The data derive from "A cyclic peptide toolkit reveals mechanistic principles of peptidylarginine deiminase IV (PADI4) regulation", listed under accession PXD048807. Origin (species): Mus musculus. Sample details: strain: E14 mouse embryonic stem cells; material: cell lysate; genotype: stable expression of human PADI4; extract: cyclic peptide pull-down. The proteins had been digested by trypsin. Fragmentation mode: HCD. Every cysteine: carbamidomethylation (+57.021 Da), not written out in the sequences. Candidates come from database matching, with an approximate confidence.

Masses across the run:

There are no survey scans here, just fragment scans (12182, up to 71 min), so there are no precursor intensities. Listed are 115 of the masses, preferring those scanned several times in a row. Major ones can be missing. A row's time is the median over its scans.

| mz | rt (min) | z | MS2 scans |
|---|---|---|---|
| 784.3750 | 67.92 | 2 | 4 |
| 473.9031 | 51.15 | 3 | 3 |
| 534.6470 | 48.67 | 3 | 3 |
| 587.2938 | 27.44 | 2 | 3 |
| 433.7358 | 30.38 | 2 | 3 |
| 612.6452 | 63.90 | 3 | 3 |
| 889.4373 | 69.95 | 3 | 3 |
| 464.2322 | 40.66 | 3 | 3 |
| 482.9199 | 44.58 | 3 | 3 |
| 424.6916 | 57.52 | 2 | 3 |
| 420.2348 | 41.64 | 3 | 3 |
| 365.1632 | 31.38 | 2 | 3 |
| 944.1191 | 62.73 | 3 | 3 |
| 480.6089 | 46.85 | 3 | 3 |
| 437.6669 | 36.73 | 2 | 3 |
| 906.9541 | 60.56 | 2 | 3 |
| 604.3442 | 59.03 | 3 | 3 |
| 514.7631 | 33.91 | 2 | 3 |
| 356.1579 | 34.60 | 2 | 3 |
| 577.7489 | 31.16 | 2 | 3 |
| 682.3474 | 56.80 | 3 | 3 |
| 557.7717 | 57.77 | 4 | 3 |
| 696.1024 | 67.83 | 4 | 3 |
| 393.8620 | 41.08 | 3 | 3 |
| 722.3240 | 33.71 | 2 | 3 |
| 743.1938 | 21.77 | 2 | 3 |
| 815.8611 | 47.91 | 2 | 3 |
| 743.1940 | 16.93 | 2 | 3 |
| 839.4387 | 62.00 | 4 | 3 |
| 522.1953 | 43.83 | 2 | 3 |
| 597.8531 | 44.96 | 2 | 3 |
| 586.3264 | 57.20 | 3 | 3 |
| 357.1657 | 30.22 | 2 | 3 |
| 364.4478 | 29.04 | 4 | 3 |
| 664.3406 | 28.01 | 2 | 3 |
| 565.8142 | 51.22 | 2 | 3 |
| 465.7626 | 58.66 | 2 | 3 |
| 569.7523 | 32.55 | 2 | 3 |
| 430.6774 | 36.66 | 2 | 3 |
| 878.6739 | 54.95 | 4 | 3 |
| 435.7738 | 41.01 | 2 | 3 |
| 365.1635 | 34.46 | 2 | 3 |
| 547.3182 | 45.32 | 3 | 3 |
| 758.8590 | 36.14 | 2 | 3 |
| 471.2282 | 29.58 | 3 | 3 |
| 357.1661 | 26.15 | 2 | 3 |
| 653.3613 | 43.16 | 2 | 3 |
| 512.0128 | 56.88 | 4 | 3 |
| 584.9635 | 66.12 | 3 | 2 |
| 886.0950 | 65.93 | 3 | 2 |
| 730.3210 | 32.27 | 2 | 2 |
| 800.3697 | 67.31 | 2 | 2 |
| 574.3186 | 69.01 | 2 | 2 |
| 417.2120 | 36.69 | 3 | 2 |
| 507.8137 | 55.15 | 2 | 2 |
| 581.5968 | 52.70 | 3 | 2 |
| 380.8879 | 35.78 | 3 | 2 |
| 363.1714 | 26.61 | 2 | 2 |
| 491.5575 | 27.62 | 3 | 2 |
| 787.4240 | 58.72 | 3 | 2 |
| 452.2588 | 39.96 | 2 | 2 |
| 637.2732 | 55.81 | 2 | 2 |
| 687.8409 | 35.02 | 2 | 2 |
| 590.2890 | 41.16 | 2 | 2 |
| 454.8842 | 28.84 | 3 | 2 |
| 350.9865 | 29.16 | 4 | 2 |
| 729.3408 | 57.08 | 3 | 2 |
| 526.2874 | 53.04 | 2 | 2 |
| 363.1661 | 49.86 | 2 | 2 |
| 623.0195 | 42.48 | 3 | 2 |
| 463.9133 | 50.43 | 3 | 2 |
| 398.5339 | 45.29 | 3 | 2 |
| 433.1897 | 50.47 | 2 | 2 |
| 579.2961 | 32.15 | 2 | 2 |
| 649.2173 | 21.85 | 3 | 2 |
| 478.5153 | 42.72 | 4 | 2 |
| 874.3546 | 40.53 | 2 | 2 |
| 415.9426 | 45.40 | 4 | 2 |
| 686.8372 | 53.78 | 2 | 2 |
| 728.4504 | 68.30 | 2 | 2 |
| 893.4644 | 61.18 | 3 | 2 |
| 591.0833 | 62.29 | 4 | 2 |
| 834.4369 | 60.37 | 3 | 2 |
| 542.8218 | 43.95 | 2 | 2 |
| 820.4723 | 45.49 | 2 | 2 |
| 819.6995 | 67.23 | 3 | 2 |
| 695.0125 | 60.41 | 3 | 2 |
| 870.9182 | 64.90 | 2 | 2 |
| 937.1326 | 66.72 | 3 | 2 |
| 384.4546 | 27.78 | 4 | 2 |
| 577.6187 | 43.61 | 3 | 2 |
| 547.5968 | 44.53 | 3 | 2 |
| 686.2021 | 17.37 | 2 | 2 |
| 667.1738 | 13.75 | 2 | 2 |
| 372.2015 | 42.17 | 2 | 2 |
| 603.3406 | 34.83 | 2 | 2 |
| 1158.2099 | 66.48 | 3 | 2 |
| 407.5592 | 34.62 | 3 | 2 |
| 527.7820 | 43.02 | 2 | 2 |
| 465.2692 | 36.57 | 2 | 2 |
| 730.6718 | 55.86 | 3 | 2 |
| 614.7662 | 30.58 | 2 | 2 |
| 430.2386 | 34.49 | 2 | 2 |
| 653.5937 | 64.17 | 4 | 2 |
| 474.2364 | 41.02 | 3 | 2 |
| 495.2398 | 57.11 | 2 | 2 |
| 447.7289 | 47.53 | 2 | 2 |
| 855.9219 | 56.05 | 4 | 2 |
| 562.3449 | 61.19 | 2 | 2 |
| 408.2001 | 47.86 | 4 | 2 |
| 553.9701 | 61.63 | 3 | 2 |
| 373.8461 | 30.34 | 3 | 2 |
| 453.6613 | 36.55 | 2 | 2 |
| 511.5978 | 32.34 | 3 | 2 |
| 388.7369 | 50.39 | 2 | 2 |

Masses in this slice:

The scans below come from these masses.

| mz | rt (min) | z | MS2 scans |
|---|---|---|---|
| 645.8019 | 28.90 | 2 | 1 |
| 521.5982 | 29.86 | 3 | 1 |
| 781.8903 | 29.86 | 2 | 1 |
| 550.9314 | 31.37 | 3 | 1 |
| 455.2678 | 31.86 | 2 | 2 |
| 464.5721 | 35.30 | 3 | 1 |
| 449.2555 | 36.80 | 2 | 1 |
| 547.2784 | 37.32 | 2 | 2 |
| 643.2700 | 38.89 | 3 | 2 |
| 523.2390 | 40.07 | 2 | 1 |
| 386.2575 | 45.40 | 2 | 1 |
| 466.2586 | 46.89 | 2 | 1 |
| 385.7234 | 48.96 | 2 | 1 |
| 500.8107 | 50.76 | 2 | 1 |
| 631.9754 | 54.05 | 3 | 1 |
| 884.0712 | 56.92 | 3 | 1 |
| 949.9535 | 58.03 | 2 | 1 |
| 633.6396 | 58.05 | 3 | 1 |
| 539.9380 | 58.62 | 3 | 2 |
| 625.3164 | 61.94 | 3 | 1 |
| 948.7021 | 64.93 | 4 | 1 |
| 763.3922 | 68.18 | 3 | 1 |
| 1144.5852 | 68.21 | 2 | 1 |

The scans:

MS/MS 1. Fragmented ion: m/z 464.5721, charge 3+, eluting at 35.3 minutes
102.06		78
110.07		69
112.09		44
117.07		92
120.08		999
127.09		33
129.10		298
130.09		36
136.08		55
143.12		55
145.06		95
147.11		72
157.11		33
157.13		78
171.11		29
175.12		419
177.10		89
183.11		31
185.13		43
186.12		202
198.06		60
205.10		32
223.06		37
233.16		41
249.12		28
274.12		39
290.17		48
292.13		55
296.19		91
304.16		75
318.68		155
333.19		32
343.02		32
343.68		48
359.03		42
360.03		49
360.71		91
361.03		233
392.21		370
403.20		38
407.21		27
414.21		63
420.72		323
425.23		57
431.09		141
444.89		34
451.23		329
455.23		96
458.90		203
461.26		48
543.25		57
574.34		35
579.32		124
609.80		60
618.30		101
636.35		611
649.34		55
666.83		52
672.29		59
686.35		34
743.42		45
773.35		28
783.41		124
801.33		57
Annotation: 175.12 (y1 +R), 296.19 (y4^2+ +LFR), 360.71 (y5^2+ +E), 425.23 (y6^2+ +E), 618.30 (y9^2+ +QEE), 414.21 (b3 +RQE), 543.25 (b4 +E), 672.29 (b5 +E), 801.33 (b6 +E), 157.11 (y1-H2O), 461.26 (y3-NH3), 574.34 (y4-NH3), 609.80 (y9-NH3^2+), 458.90 (parent-NH3^3+), 102.06 (imm(E)), 112.09 (imm(R-NH3)), 120.08 (imm(F))
Sequence: RQEEEELFRR
Assignment confidence: 0.99
Close rivals: none in contention

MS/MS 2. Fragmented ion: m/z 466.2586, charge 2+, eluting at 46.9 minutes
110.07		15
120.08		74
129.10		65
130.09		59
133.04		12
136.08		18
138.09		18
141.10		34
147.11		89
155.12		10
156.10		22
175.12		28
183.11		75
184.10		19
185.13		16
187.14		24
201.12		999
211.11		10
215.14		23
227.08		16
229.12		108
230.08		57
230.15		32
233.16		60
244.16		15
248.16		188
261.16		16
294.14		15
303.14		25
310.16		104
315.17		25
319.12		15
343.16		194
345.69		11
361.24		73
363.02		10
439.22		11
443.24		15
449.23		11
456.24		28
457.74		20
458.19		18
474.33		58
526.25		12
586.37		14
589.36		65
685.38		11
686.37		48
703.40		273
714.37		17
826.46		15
Annotation: 147.11 (y1 +K), 248.16 (y2 +T), 361.24 (y3 +I), 474.33 (y4 +L), 589.36 (y5 +D), 703.40 (y6 +N), 229.12 (b2 +DL), 343.16 (b3 +N), 458.19 (b4 +D), 129.10 (y1-H2O), 130.09 (y1-NH3), 230.15 (y2-H2O), 685.38 (y6-H2O), 686.37 (y6-NH3), 211.11 (b2-H2O), 201.12 (a2), 315.17 (a3), 187.14 (IT-CO internal), 215.14 (IT internal), 230.08 (ND internal), 456.24 (LNDL internal)
Sequence: DLNDLITK
Assignment confidence: 0.99
Close rivals: none in contention

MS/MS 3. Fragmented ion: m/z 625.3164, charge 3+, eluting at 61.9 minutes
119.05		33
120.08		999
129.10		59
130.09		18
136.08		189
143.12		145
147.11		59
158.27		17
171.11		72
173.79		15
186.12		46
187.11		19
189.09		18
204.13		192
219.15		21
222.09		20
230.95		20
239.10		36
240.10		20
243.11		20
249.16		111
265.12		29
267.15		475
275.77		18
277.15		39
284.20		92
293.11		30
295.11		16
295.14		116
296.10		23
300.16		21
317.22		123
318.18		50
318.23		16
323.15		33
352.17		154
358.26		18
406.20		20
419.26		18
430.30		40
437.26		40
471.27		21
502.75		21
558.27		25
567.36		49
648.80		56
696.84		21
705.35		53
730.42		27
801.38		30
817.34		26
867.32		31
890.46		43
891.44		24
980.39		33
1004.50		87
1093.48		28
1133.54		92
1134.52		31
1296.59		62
Annotation: 147.11 (y1 +K), 204.13 (y2 +G), 317.22 (y3 +L), 430.30 (y4 +I), 567.36 (y5 +H), 730.42 (y6 +Y), 890.46 (y7 +C), 1004.50 (y8 +N), 502.75 (y8^2+), 1133.54 (y9 +E), 1296.59 (y10 +Y), 648.80 (y10^2+), 705.35 (y11^2+ +L), 295.14 (b2 +FF), 352.17 (b3 +G), 129.10 (y1-H2O), 130.09 (y1-NH3), 186.12 (y2-H2O), 187.11 (y2-NH3), 558.27 (y9-H2O^2+), 696.84 (y11-NH3^2+), 267.15 (a2), 143.12 (GI-CO internal), 171.11 (GI internal), 249.16 (LY-CO internal), 265.12 (YE-CO internal), 277.15 (LY internal), 284.20 (GIL internal), 293.11 (YE internal), 318.18 (FGI internal), 406.20 (LYE internal), 120.08 (imm(F)), 136.08 (imm(Y))
Sequence: FFGILYENCYHILGK
Assignment confidence: 0.99
Close rivals: none in contention

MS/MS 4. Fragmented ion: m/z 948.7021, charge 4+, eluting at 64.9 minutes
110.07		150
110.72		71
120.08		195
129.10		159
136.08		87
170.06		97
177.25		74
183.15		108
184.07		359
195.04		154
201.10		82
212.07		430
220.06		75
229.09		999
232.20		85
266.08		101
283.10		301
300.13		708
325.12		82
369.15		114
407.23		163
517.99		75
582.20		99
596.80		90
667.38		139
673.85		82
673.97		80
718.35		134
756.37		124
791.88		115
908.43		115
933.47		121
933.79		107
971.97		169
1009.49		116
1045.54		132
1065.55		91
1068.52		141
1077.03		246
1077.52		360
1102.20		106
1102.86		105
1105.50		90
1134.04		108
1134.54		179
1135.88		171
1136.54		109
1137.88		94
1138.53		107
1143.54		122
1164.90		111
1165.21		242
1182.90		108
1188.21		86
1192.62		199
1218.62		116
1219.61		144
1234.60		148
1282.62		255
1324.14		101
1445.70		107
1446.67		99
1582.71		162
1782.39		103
Annotation: 407.23 (y3 +M(+15.99)LK), 667.38 (y5 +FI), 1282.62 (y11), 1445.70 (y12 +Y), 791.88 (y13^2+ +H), 971.97 (y17^2+), 1077.03 (y19^2+ +PL), 718.35 (y19^3+), 1134.54 (y20^2+ +N(+0.98)), 1234.60 (y22^2+ +SI), 933.47 (y25^3+ +SDK), 1009.49 (y27^3+ +DL), 1102.20 (y29^3+ +DY), 1135.88 (y30^3+ +T), 1164.90 (y31^3+ +S), 229.09 (b2 +NN), 300.13 (b3 +A), 1105.50 (b21^2+), 129.10 (y1-H2O), 1068.52 (y19-NH3^2+), 212.07 (b2-NH3), 283.10 (b3-NH3), 369.15 (b4-H2O), 201.10 (a2), 110.07 (imm(H)), 120.08 (imm(F)), 136.08 (imm(Y))
Sequence: NNASTDYDLSDKSIN(+0.98)PLGGFVHYGEVTNDFIM(+15.99)LK
Assignment confidence: 0.65
Close rivals: NNASTDYDLSDKSINPLGGFVHYGEVTNDFIM(+15.99)LK via the M+1 peak, probability 0.15
The extra dalton could be deamidation or an isotope peak.

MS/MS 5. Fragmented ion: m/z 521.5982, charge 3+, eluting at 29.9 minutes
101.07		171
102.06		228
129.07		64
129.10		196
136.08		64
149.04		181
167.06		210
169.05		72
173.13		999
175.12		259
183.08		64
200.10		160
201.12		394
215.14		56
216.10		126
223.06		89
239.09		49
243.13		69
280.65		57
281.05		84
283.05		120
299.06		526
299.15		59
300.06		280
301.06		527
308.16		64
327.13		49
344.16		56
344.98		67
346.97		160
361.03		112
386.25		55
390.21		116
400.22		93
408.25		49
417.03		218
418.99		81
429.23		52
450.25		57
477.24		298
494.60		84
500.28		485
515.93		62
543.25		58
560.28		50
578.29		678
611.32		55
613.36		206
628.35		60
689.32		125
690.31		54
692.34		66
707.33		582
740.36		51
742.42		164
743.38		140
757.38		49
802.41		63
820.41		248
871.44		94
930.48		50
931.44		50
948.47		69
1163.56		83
Annotation: 175.12 (y1 +R), 390.21 (y3 +SQ), 477.24 (y4 +S), 578.29 (y5 +T), 707.33 (y6 +E), 820.41 (y7 +L), 948.47 (y8 +Q), 1163.56 (y10 +SQ), 201.12 (b2 +TV), 400.22 (b4 +AQ), 743.38 (b7 +SQQ), 560.28 (y5-H2O), 689.32 (y6-H2O), 690.31 (y6-NH3), 802.41 (y7-H2O), 930.48 (y8-H2O), 931.44 (y8-NH3), 173.13 (a2), 515.93 (parent-NH3^3+), 200.10 (AQ internal), 215.14 (LE-CO internal), 216.10 (QS internal), 243.13 (LE internal), 344.16 (QSQ internal), 101.07 (imm(Q)), 102.06 (imm(E))
Sequence: TVAQSQQLETSSQR
Assignment confidence: 0.99
Close rivals: none in contention

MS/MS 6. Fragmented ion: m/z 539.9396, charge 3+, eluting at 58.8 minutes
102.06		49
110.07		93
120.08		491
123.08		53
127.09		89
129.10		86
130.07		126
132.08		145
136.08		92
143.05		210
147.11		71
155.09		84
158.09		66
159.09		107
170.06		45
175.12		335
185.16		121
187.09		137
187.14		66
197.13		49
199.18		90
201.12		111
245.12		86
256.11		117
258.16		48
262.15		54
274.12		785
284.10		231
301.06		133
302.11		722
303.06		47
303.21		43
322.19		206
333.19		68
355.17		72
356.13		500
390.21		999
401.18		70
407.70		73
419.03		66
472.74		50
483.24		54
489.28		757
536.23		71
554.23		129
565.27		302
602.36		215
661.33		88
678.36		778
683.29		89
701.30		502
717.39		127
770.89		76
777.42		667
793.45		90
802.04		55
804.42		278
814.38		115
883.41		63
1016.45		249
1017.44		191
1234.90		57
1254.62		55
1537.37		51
Annotation: 175.12 (y1 +R), 262.15 (y2 +S), 333.19 (y3 +A), 390.21 (y4 +G), 489.28 (y5 +V), 602.36 (y6 +I), 717.39 (y7 +D), 804.42 (y8 +S), 356.13 (b2 +HW(+31.99)), 554.23 (b4 +PT), 701.30 (b5 +F), 814.38 (b6 +I), 407.70 (b6^2+), 1016.45 (b8 +SD), 565.27 (b9^2+ +I), 158.09 (y1-NH3), 245.12 (y2-NH3), 536.23 (b4-H2O), 683.29 (b5-H2O), 883.41 (b7-H2O), 201.12 (IS internal), 110.07 (imm(H)), 120.08 (imm(F)), 159.09 (imm(W))
Sequence: HW(+31.99)PTFISDIVGASR
Assignment confidence: 0.85
Close rivals: none in contention

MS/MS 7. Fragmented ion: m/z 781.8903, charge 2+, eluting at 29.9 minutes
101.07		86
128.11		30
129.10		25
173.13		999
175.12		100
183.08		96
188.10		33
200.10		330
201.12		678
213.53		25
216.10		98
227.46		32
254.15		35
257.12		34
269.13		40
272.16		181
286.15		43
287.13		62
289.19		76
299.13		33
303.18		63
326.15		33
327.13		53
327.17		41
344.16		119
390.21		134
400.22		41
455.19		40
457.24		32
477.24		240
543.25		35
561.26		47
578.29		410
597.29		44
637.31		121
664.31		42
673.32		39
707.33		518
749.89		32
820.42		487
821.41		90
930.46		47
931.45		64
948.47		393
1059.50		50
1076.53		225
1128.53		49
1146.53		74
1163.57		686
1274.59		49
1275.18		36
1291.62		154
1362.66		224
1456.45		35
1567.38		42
Same neutral mass as scan 5, in a different charge state and at about the same time. The peaks in common include scan 5's y1, y3, y4, y5, y6, y7, y8 and y10.
Annotation: 175.12 (y1 +R), 303.18 (y2 +Q), 390.21 (y3 +S), 477.24 (y4 +S), 578.29 (y5 +T), 707.33 (y6 +E), 820.42 (y7 +L), 948.47 (y8 +Q), 1076.53 (y9 +Q), 1163.57 (y10 +S), 1291.62 (y11 +Q), 1362.66 (y12 +A), 201.12 (b2 +TV), 272.16 (b3 +A), 400.22 (b4 +Q), 286.15 (y2-NH3), 561.26 (y5-NH3), 930.46 (y8-H2O), 931.45 (y8-NH3), 1059.50 (y9-NH3), 1146.53 (y10-NH3), 1274.59 (y11-NH3), 637.31 (y11-H2O^2+), 673.32 (y12-NH3^2+), 254.15 (b3-H2O), 173.13 (a2), 188.10 (QS-CO internal), 200.10 (AQ internal), 216.10 (QS internal), 257.12 (QQ internal), 269.13 (AQS-H2O internal), 287.13 (AQS internal), 326.15 (QSQ-H2O internal), 344.16 (QSQ internal), 457.24 (SQQL internal), 101.07 (imm(Q))
Sequence: TVAQSQQLETSSQR
Assignment confidence: 0.99
Close rivals: none in contention

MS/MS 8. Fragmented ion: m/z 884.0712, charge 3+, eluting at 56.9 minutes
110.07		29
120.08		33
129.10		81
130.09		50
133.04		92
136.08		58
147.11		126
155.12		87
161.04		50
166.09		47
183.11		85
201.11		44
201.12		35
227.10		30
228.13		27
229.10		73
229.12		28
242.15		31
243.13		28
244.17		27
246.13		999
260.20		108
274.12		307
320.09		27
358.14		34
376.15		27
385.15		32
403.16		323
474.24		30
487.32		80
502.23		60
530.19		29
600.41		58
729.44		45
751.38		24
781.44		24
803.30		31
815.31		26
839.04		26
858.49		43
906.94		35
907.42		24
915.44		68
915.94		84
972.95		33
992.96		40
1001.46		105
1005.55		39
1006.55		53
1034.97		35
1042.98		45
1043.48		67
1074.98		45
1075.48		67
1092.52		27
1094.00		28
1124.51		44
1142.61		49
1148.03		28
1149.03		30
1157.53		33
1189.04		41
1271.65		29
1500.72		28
Annotation: 147.11 (y1 +K), 260.20 (y2 +L), 487.32 (y5 +GGI), 244.17 (y5^2+), 600.41 (y6 +L), 729.44 (y7 +E), 858.49 (y8 +E), 1005.55 (y9 +F), 1142.61 (y10 +H), 1271.65 (y11 +E), 915.44 (y16^2+), 972.95 (y17^2+ +D), 1001.46 (y18^2+ +G), 1074.98 (y19^2+ +M(+15.99)), 1124.51 (y20^2+ +V), 1189.04 (y21^2+ +E), 274.12 (b2 +CI), 403.16 (b3 +E), 502.23 (b4 +V), 129.10 (y1-H2O), 130.09 (y1-NH3), 906.94 (y16-NH3^2+), 992.96 (y18-NH3^2+), 1042.98 (y19-CH4SO^2+), 1092.52 (y20-CH4SO^2+), 385.15 (b3-H2O), 803.30 (b7-H2O), 133.04 (a1), 246.13 (a2), 474.24 (a4), 201.12 (EV-CO internal), 228.13 (LN internal), 229.12 (EV internal), 243.13 (IE internal), 320.09 (M(+15.99)GD internal), 358.14 (EVM(+15.99)-H2O internal), 376.15 (EVM(+15.99) internal), 110.07 (imm(H)), 120.08 (imm(F)), 915.94 (y16^2+ isotope), 1043.48 (y19-CH4SO^2+ isotope), 1075.48 (y19^2+ isotope)
Sequence: CIEVM(+15.99)GDGCLNNEHFEELGGILK
Assignment confidence: 0.99
Close rivals: none in contention

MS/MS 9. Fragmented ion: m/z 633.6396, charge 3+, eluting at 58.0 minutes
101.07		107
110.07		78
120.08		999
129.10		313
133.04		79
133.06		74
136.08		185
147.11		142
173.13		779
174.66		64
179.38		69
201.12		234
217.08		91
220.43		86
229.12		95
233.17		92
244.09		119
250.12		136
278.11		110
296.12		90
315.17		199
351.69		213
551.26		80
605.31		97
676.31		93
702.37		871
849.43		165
Annotation: 147.11 (y1 +K), 605.31 (y5), 702.37 (y6 +P), 351.69 (y6^2+), 849.43 (y7 +F), 201.12 (b2 +SI), 315.17 (b3 +N), 129.10 (y1-H2O), 173.13 (a2), 217.08 (SE internal), 229.12 (LD internal), 244.09 (DQ internal), 250.12 (NY-CO internal), 278.11 (NY internal), 101.07 (imm(Q)), 120.08 (imm(F)), 136.08 (imm(Y))
Sequence: SINYSELDQFPSELEK
Assignment confidence: 0.90
Close rivals: none in contention

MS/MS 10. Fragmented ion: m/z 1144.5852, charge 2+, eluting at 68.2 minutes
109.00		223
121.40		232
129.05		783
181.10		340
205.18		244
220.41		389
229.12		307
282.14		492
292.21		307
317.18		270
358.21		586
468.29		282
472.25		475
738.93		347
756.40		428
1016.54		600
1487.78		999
Annotation: 358.21 (y3 +PNK), 472.25 (y4 +N), 756.40 (y7 +GNL), 1487.78 (y13), 229.12 (b2 +VE)
Sequence: VEGSEPTTPFNLFIGNLNPNK
Assignment confidence: 0.90
Close rivals: none in contention

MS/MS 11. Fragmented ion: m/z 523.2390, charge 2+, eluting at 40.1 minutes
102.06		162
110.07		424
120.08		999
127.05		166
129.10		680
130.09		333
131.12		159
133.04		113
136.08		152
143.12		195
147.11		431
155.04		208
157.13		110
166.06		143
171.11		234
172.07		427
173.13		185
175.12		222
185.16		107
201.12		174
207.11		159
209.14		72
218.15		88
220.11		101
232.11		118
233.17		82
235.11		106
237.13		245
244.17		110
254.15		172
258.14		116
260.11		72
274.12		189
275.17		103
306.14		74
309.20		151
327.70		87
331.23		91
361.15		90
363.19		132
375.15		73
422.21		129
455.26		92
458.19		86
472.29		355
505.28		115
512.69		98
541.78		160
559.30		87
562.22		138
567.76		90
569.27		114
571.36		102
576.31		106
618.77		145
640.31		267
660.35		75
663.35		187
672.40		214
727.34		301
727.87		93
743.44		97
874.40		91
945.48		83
Annotation: 147.11 (y1 +K), 275.17 (y2 +Q), 422.21 (y3 +M(+15.99)), 569.27 (y4 +F), 640.31 (y5 +A), 727.34 (y6 +S), 874.40 (y7 +F), 172.07 (b2 +GN), 129.10 (y1-H2O), 130.09 (y1-NH3), 258.14 (y2-NH3), 505.28 (y4-CH4SO), 663.35 (y6-CH4SO), 155.04 (b2-NH3), 306.14 (FSA internal), 120.08 (imm(F))
Sequence: GNFSAFM(+15.99)QK
Assignment confidence: 0.90
Close rivals: none in contention

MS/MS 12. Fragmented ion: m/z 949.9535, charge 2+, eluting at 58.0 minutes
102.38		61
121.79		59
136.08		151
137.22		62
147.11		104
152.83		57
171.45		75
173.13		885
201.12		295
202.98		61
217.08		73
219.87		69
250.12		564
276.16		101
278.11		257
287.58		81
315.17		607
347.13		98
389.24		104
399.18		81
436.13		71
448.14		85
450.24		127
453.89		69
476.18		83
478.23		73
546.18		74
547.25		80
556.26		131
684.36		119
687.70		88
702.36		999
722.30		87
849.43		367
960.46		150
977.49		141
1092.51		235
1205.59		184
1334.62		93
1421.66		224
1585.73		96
The same neutral mass as scan 9, in a different charge state and at about the same time. Recurring here: scan 9's b2, b3, y1, y6 and y7.
Annotation: 147.11 (y1 +K), 276.16 (y2 +E), 389.24 (y3 +L), 702.36 (y6 +PSE), 849.43 (y7 +F), 977.49 (y8 +Q), 1092.51 (y9 +D), 1205.59 (y10 +L), 201.12 (b2 +SI), 315.17 (b3 +N), 478.23 (b4 +Y), 684.36 (y6-H2O), 960.46 (y8-NH3), 547.25 (b5-H2O), 173.13 (a2), 450.24 (a4), 217.08 (SE internal), 250.12 (NY-CO internal), 278.11 (NY internal), 556.26 (PSELE internal), 136.08 (imm(Y))
Sequence: SINYSELDQFPSELEK
Assignment confidence: 0.99
Close rivals: none in contention

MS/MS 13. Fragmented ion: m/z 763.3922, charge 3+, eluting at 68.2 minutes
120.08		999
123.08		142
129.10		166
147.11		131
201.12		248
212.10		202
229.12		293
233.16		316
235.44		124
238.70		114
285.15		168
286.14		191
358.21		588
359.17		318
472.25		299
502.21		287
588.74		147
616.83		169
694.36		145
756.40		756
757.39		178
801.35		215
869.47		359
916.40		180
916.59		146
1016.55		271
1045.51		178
Same neutral mass as scan 10, at another charge and at about the same time. Recurring here: that scan's b2, y3, y4 and y7.
Annotation: 147.11 (y1 +K), 358.21 (y3 +PN), 472.25 (y4 +N), 756.40 (y7 +GNL), 869.47 (y8 +I), 1016.55 (y9 +F), 229.12 (b2 +VE), 286.14 (b3 +G), 502.21 (b5 +SE), 801.35 (b8 +PTT), 129.10 (y1-H2O), 201.12 (a2), 757.39 (parent-H2O^3+), 212.10 (NP internal), 285.15 (IGN internal), 359.17 (PFN internal), 120.08 (imm(F))
Sequence: VEGSEPTTPFNLFIGNLNPNK
Assignment confidence: 0.99
Close rivals: none in contention

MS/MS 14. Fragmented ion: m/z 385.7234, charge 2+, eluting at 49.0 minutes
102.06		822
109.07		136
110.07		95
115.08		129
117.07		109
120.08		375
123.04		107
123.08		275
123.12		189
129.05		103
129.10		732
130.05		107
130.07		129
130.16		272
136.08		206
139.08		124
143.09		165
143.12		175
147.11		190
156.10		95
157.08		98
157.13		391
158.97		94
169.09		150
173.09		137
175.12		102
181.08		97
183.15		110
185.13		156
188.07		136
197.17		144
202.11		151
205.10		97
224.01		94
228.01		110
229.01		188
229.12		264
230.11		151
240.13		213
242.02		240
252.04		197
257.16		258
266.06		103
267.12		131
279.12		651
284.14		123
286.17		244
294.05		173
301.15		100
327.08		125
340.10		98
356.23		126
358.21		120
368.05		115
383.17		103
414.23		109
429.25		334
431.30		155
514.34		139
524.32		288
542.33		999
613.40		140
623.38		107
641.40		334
Annotation: 147.11 (y1 +K), 358.21 (y3 +NP), 429.25 (y4 +A), 542.33 (y5 +L), 229.12 (b2 +VE), 129.10 (y1-H2O), 102.06 (imm(E))
Sequence: VELANPK
Assignment confidence: 0.90
Close rivals: none in contention

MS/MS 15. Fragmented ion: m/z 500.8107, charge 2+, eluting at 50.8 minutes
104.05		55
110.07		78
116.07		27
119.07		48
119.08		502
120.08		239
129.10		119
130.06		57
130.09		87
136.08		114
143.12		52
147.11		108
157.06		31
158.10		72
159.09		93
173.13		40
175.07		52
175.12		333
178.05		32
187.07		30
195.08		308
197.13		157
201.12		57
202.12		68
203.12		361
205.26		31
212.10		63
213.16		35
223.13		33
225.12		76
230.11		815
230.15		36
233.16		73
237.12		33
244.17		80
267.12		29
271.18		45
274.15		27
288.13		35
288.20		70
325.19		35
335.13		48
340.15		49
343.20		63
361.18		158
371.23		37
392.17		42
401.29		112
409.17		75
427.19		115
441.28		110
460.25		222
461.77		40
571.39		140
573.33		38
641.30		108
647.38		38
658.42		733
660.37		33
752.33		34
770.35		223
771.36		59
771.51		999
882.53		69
Annotation: 175.12 (y1 +R), 288.20 (y2 +L), 401.29 (y3 +L), 571.39 (y5 +AV), 658.42 (y6 +S), 771.51 (y7 +L), 230.11 (b2 +TQ), 343.20 (b3 +L), 271.18 (y2-NH3), 882.53 (y8-NH3), 441.28 (y8-H2O^2+), 212.10 (b2-H2O), 325.19 (b3-H2O), 202.12 (a2), 173.13 (LS-CO internal), 201.12 (LS internal), 213.16 (VL internal), 371.23 (LSAV internal)
Sequence: TQLSAVLLR
Assignment confidence: 0.99
Close rivals: none in contention

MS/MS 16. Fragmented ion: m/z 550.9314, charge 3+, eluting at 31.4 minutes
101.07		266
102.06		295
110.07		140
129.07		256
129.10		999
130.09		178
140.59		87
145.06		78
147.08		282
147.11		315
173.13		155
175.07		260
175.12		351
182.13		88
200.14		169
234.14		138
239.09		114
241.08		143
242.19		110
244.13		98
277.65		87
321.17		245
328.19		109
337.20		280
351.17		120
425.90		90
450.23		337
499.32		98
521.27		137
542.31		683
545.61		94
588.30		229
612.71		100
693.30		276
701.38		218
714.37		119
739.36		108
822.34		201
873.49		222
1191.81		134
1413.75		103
Annotation: 147.11 (y1 +K), 234.14 (y2 +S), 321.17 (y3 +S), 693.30 (y6 +NEE), 822.34 (y7 +E), 175.07 (b2 +SS), 588.30 (b6), 701.38 (b7 +L), 129.10 (y1-H2O), 130.09 (y1-NH3), 147.08 (a2), 101.07 (imm(Q)), 102.06 (imm(E))
Sequence: SSIKDGLQENEESSK
Assignment confidence: 0.99
Close rivals: none in contention

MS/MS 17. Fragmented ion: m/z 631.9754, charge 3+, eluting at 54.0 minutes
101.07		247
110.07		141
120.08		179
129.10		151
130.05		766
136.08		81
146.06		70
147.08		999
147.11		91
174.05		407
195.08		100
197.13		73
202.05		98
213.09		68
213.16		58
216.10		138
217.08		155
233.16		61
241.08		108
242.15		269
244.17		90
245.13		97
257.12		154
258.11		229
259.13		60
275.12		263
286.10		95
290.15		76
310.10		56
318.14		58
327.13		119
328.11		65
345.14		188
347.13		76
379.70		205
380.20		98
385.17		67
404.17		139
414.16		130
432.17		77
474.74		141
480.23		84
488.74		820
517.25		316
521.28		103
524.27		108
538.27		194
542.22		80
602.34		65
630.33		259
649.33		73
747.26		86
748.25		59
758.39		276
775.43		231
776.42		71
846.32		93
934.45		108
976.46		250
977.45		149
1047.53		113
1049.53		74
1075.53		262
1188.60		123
Annotation: 147.08 (y1 +Q), 275.12 (b2 +HH), 404.17 (b3 +E), 517.25 (b4 +I), 259.13 (b4^2+), 630.33 (b5 +L), 758.39 (b6 +Q), 379.70 (b6^2+), 976.46 (b7 +W(+31.99)), 488.74 (b7^2+), 1075.53 (b8 +V), 538.27 (b8^2+), 130.05 (y1-NH3), 257.12 (y2-H2O), 258.11 (y2-NH3), 345.14 (y3-NH3), 480.23 (b7-NH3^2+), 602.34 (a5), 213.16 (VL internal), 216.10 (SQ internal), 217.08 (TD internal), 242.15 (LQ internal), 290.15 (W(+31.99)V-CO internal), 318.14 (W(+31.99)V internal), 347.13 (QW(+31.99) internal), 380.20 (HEI internal), 432.17 (QTDS internal), 101.07 (imm(Q)), 110.07 (imm(H))
Sequence: HHEILQW(+31.99)VLQTDSQQ
Assignment confidence: 0.90
Close rivals: none in contention

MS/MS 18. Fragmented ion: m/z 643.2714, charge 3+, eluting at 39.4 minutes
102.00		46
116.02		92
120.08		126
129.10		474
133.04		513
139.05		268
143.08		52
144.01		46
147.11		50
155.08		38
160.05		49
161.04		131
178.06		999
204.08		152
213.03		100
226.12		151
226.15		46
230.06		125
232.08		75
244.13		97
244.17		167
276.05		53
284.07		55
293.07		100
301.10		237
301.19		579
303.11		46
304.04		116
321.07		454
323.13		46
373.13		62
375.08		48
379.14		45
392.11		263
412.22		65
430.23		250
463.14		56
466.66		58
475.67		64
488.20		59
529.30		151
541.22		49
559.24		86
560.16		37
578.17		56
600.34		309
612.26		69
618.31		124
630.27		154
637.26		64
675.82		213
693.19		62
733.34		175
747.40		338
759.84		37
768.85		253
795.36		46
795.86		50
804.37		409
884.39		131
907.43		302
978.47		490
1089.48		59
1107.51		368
Annotation: 147.11 (y1 +K), 244.17 (y2 +P), 301.19 (y3 +G), 430.23 (y4 +E), 529.30 (y5 +V), 600.34 (y6 +A), 747.40 (y7 +F), 907.43 (y8 +C), 978.47 (y9 +A), 1107.51 (y10 +E), 618.31 (y11^2+ +K), 675.82 (y12^2+ +D), 733.34 (y13^2+ +D), 768.85 (y14^2+ +A), 804.37 (y15^2+ +A), 884.39 (y16^2+ +C), 321.07 (b2 +CC), 392.11 (b3 +A), 463.14 (b4 +A), 578.17 (b5 +D), 693.19 (b6 +D), 475.67 (b8^2+ +KE), 129.10 (y1-H2O), 226.15 (y2-H2O), 412.22 (y4-H2O), 795.36 (y15-H2O^2+), 795.86 (y15-NH3^2+), 560.16 (b5-H2O), 466.66 (b8-H2O^2+), 133.04 (a1), 293.07 (a2), 637.26 (parent-H2O^3+), 143.08 (AA internal), 155.08 (GP internal), 204.08 (CA-CO internal), 232.08 (CA internal), 244.13 (DK internal), 303.11 (CAA internal), 373.13 (AADD internal), 379.14 (ACF internal), 488.20 (DDKE internal), 120.08 (imm(F))
Sequence: CCAADDKEACFAVEGPK
Assignment confidence: 0.99
Close rivals: none in contention

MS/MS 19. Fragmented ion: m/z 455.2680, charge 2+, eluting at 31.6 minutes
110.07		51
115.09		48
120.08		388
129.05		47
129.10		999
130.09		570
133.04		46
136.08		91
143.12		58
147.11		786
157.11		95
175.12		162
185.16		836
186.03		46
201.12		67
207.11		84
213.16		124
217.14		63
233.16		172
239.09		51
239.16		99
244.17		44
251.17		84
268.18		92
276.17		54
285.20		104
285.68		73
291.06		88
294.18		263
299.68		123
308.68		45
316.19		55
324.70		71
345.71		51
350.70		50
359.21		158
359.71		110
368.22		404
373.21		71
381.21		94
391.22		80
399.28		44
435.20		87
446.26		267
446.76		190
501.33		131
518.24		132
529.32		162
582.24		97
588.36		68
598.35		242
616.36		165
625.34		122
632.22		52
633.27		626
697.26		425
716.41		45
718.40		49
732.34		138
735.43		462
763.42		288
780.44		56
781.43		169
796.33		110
Annotation: 147.11 (y1 +K), 294.18 (y2 +F), 781.43 (y6), 391.22 (y6^2+), 616.36 (b5), 308.68 (b5^2+), 763.42 (b6 +F), 129.10 (y1-H2O), 130.09 (y1-NH3), 276.17 (y2-H2O), 529.32 (y4-H2O), 598.35 (b5-H2O), 299.68 (b5-H2O^2+), 373.21 (b6-H2O^2+), 588.36 (a5), 735.43 (a6), 446.26 (parent-H2O^2+), 446.76 (parent-NH3^2+), 120.08 (imm(F))
Sequence: KSFRPFK
Assignment confidence: 0.60
Close rivals: none in contention
Likely co-fragmented peptide: LVDM(+15.99)MER (2+), giving 175.12 (y1), 213.16 (b2), 435.20 (y3), 582.24 (y4), 697.26 (y5), 796.33 (y6)

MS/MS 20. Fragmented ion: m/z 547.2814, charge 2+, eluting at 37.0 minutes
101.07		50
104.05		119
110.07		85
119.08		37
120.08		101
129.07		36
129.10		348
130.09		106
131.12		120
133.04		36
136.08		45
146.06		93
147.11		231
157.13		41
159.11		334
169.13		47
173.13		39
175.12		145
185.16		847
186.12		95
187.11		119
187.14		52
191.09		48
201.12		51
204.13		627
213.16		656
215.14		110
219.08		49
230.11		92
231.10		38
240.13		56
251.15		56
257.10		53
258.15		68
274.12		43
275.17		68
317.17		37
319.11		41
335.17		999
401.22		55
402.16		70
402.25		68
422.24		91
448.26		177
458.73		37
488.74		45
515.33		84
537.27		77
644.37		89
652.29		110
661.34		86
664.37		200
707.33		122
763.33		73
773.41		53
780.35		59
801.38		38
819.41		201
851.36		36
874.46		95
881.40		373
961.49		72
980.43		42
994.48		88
Annotation: 147.11 (y1 +K), 275.17 (y2 +Q), 422.24 (y3 +F), 537.27 (y4 +D), 652.29 (y5 +D), 780.35 (y6 +Q), 881.40 (y7 +T), 994.48 (y8 +L), 213.16 (b2 +VL), 129.10 (y1-H2O), 130.09 (y1-NH3), 258.15 (y2-NH3), 763.33 (y6-NH3), 488.74 (y8-H2O^2+), 801.38 (b7-H2O), 185.16 (a2), 101.07 (imm(Q)), 120.08 (imm(F))
Sequence: VLTQDDFQK
Assignment confidence: 0.99
Close rivals: none in contention

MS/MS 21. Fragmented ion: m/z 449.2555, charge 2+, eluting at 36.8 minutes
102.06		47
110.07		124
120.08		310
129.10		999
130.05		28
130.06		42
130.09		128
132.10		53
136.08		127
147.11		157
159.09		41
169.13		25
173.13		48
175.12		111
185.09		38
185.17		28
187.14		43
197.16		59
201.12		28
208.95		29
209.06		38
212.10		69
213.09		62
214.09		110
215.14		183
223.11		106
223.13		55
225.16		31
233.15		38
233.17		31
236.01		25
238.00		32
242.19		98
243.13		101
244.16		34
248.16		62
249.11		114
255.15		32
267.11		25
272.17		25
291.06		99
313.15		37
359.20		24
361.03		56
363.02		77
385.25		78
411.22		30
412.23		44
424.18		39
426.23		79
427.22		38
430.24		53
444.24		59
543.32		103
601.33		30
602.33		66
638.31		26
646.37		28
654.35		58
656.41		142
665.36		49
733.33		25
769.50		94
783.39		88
Annotation: 147.11 (y1 +K), 244.16 (y2 +P), 543.32 (y5 +PTT), 654.35 (b6), 129.10 (y1-H2O), 130.09 (y1-NH3), 102.06 (imm(E))
Sequence: KPEPTTPK
Assignment confidence: 0.55
Close rivals: none in contention

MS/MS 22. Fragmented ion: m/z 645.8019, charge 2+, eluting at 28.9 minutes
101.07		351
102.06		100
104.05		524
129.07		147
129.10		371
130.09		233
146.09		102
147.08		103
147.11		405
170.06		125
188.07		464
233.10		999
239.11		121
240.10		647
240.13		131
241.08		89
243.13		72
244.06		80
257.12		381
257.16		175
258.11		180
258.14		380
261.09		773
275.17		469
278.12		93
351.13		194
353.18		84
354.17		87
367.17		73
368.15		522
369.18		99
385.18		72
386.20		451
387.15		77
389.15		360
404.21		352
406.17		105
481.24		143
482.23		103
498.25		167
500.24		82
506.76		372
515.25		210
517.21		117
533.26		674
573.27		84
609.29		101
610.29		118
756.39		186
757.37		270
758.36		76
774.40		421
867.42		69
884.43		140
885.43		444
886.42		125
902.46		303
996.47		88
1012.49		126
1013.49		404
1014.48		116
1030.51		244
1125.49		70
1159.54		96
Annotation: 147.11 (y1 +K), 275.17 (y2 +Q), 404.21 (y3 +E), 533.26 (y4 +E), 774.40 (y6 +QL), 902.46 (y7 +Q), 1030.51 (y8 +Q), 261.09 (b2 +ME), 389.15 (b3 +Q), 517.21 (b4 +Q), 758.36 (b6 +QL), 129.10 (y1-H2O), 130.09 (y1-NH3), 257.16 (y2-H2O), 258.14 (y2-NH3), 386.20 (y3-H2O), 515.25 (y4-H2O), 756.39 (y6-H2O), 757.37 (y6-NH3), 885.43 (y7-NH3), 1012.49 (y8-H2O), 1013.49 (y8-NH3), 506.76 (y8-H2O^2+), 233.10 (a2), 240.10 (EQ-H2O internal), 243.13 (LE internal), 257.12 (QQ internal), 258.11 (EQ internal), 385.18 (QQQ internal), 387.15 (EEQ internal), 500.24 (QLEE internal), 101.07 (imm(Q)), 102.06 (imm(E)), 104.05 (imm(M))
Sequence: MEQQQLEEQK
Assignment confidence: 0.99
Close rivals: none in contention

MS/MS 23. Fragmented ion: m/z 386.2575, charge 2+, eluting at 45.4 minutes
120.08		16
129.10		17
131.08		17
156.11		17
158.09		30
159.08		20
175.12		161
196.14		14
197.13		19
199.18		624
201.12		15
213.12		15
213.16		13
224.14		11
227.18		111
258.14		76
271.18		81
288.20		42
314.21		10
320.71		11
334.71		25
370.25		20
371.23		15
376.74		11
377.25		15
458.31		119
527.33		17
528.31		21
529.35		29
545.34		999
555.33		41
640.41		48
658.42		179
Annotation: 175.12 (y1 +R), 288.20 (y2 +L), 458.31 (y4 +AV), 545.34 (y5 +S), 658.42 (y6 +L), 227.18 (b2 +LL), 314.21 (b3 +S), 158.09 (y1-NH3), 271.18 (y2-NH3), 370.25 (y3-NH3), 527.33 (y5-H2O), 528.31 (y5-NH3), 640.41 (y6-H2O), 320.71 (y6-H2O^2+), 199.18 (a2), 377.25 (parent-H2O^2+), 131.08 (SA-CO internal), 159.08 (SA internal), 201.12 (LS internal), 213.16 (VL internal), 258.14 (SAV internal), 371.23 (LSAV internal)
Sequence: LLSAVLR
Assignment confidence: 0.99
Close rivals: none in contention

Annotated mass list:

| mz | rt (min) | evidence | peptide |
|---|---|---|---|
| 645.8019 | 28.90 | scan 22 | MEQQQLEEQK |
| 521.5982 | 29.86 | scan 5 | TVAQSQQLETSSQR |
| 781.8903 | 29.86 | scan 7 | TVAQSQQLETSSQR |
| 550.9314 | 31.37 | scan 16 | SSIKDGLQENEESSK |
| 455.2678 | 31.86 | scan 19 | KSFRPFK (uncertain) |
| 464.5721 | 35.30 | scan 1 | RQEEEELFRR |
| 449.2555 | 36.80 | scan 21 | KPEPTTPK (uncertain) |
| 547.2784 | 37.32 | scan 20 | VLTQDDFQK |
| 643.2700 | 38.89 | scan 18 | CCAADDKEACFAVEGPK |
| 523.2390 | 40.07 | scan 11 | GNFSAFM(+15.99)QK |
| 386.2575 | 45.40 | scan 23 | LLSAVLR |
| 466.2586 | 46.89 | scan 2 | DLNDLITK |
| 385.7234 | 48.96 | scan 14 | VELANPK |
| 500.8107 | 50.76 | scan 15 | TQLSAVLLR |
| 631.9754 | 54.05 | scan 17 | HHEILQW(+31.99)VLQTDSQQ |
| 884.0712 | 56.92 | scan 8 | CIEVM(+15.99)GDGCLNNEHFEELGGILK |
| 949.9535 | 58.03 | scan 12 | SINYSELDQFPSELEK |
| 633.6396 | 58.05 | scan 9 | SINYSELDQFPSELEK |
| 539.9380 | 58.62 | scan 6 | HW(+31.99)PTFISDIVGASR |
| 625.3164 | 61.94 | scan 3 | FFGILYENCYHILGK |
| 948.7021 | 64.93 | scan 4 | NNASTDYDLSDKSIN(+0.98)PLGGFVHYGEVTNDFIM(+15.99)LK (uncertain) |
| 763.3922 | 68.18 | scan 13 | VEGSEPTTPFNLFIGNLNPNK |
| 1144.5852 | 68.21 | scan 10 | VEGSEPTTPFNLFIGNLNPNK |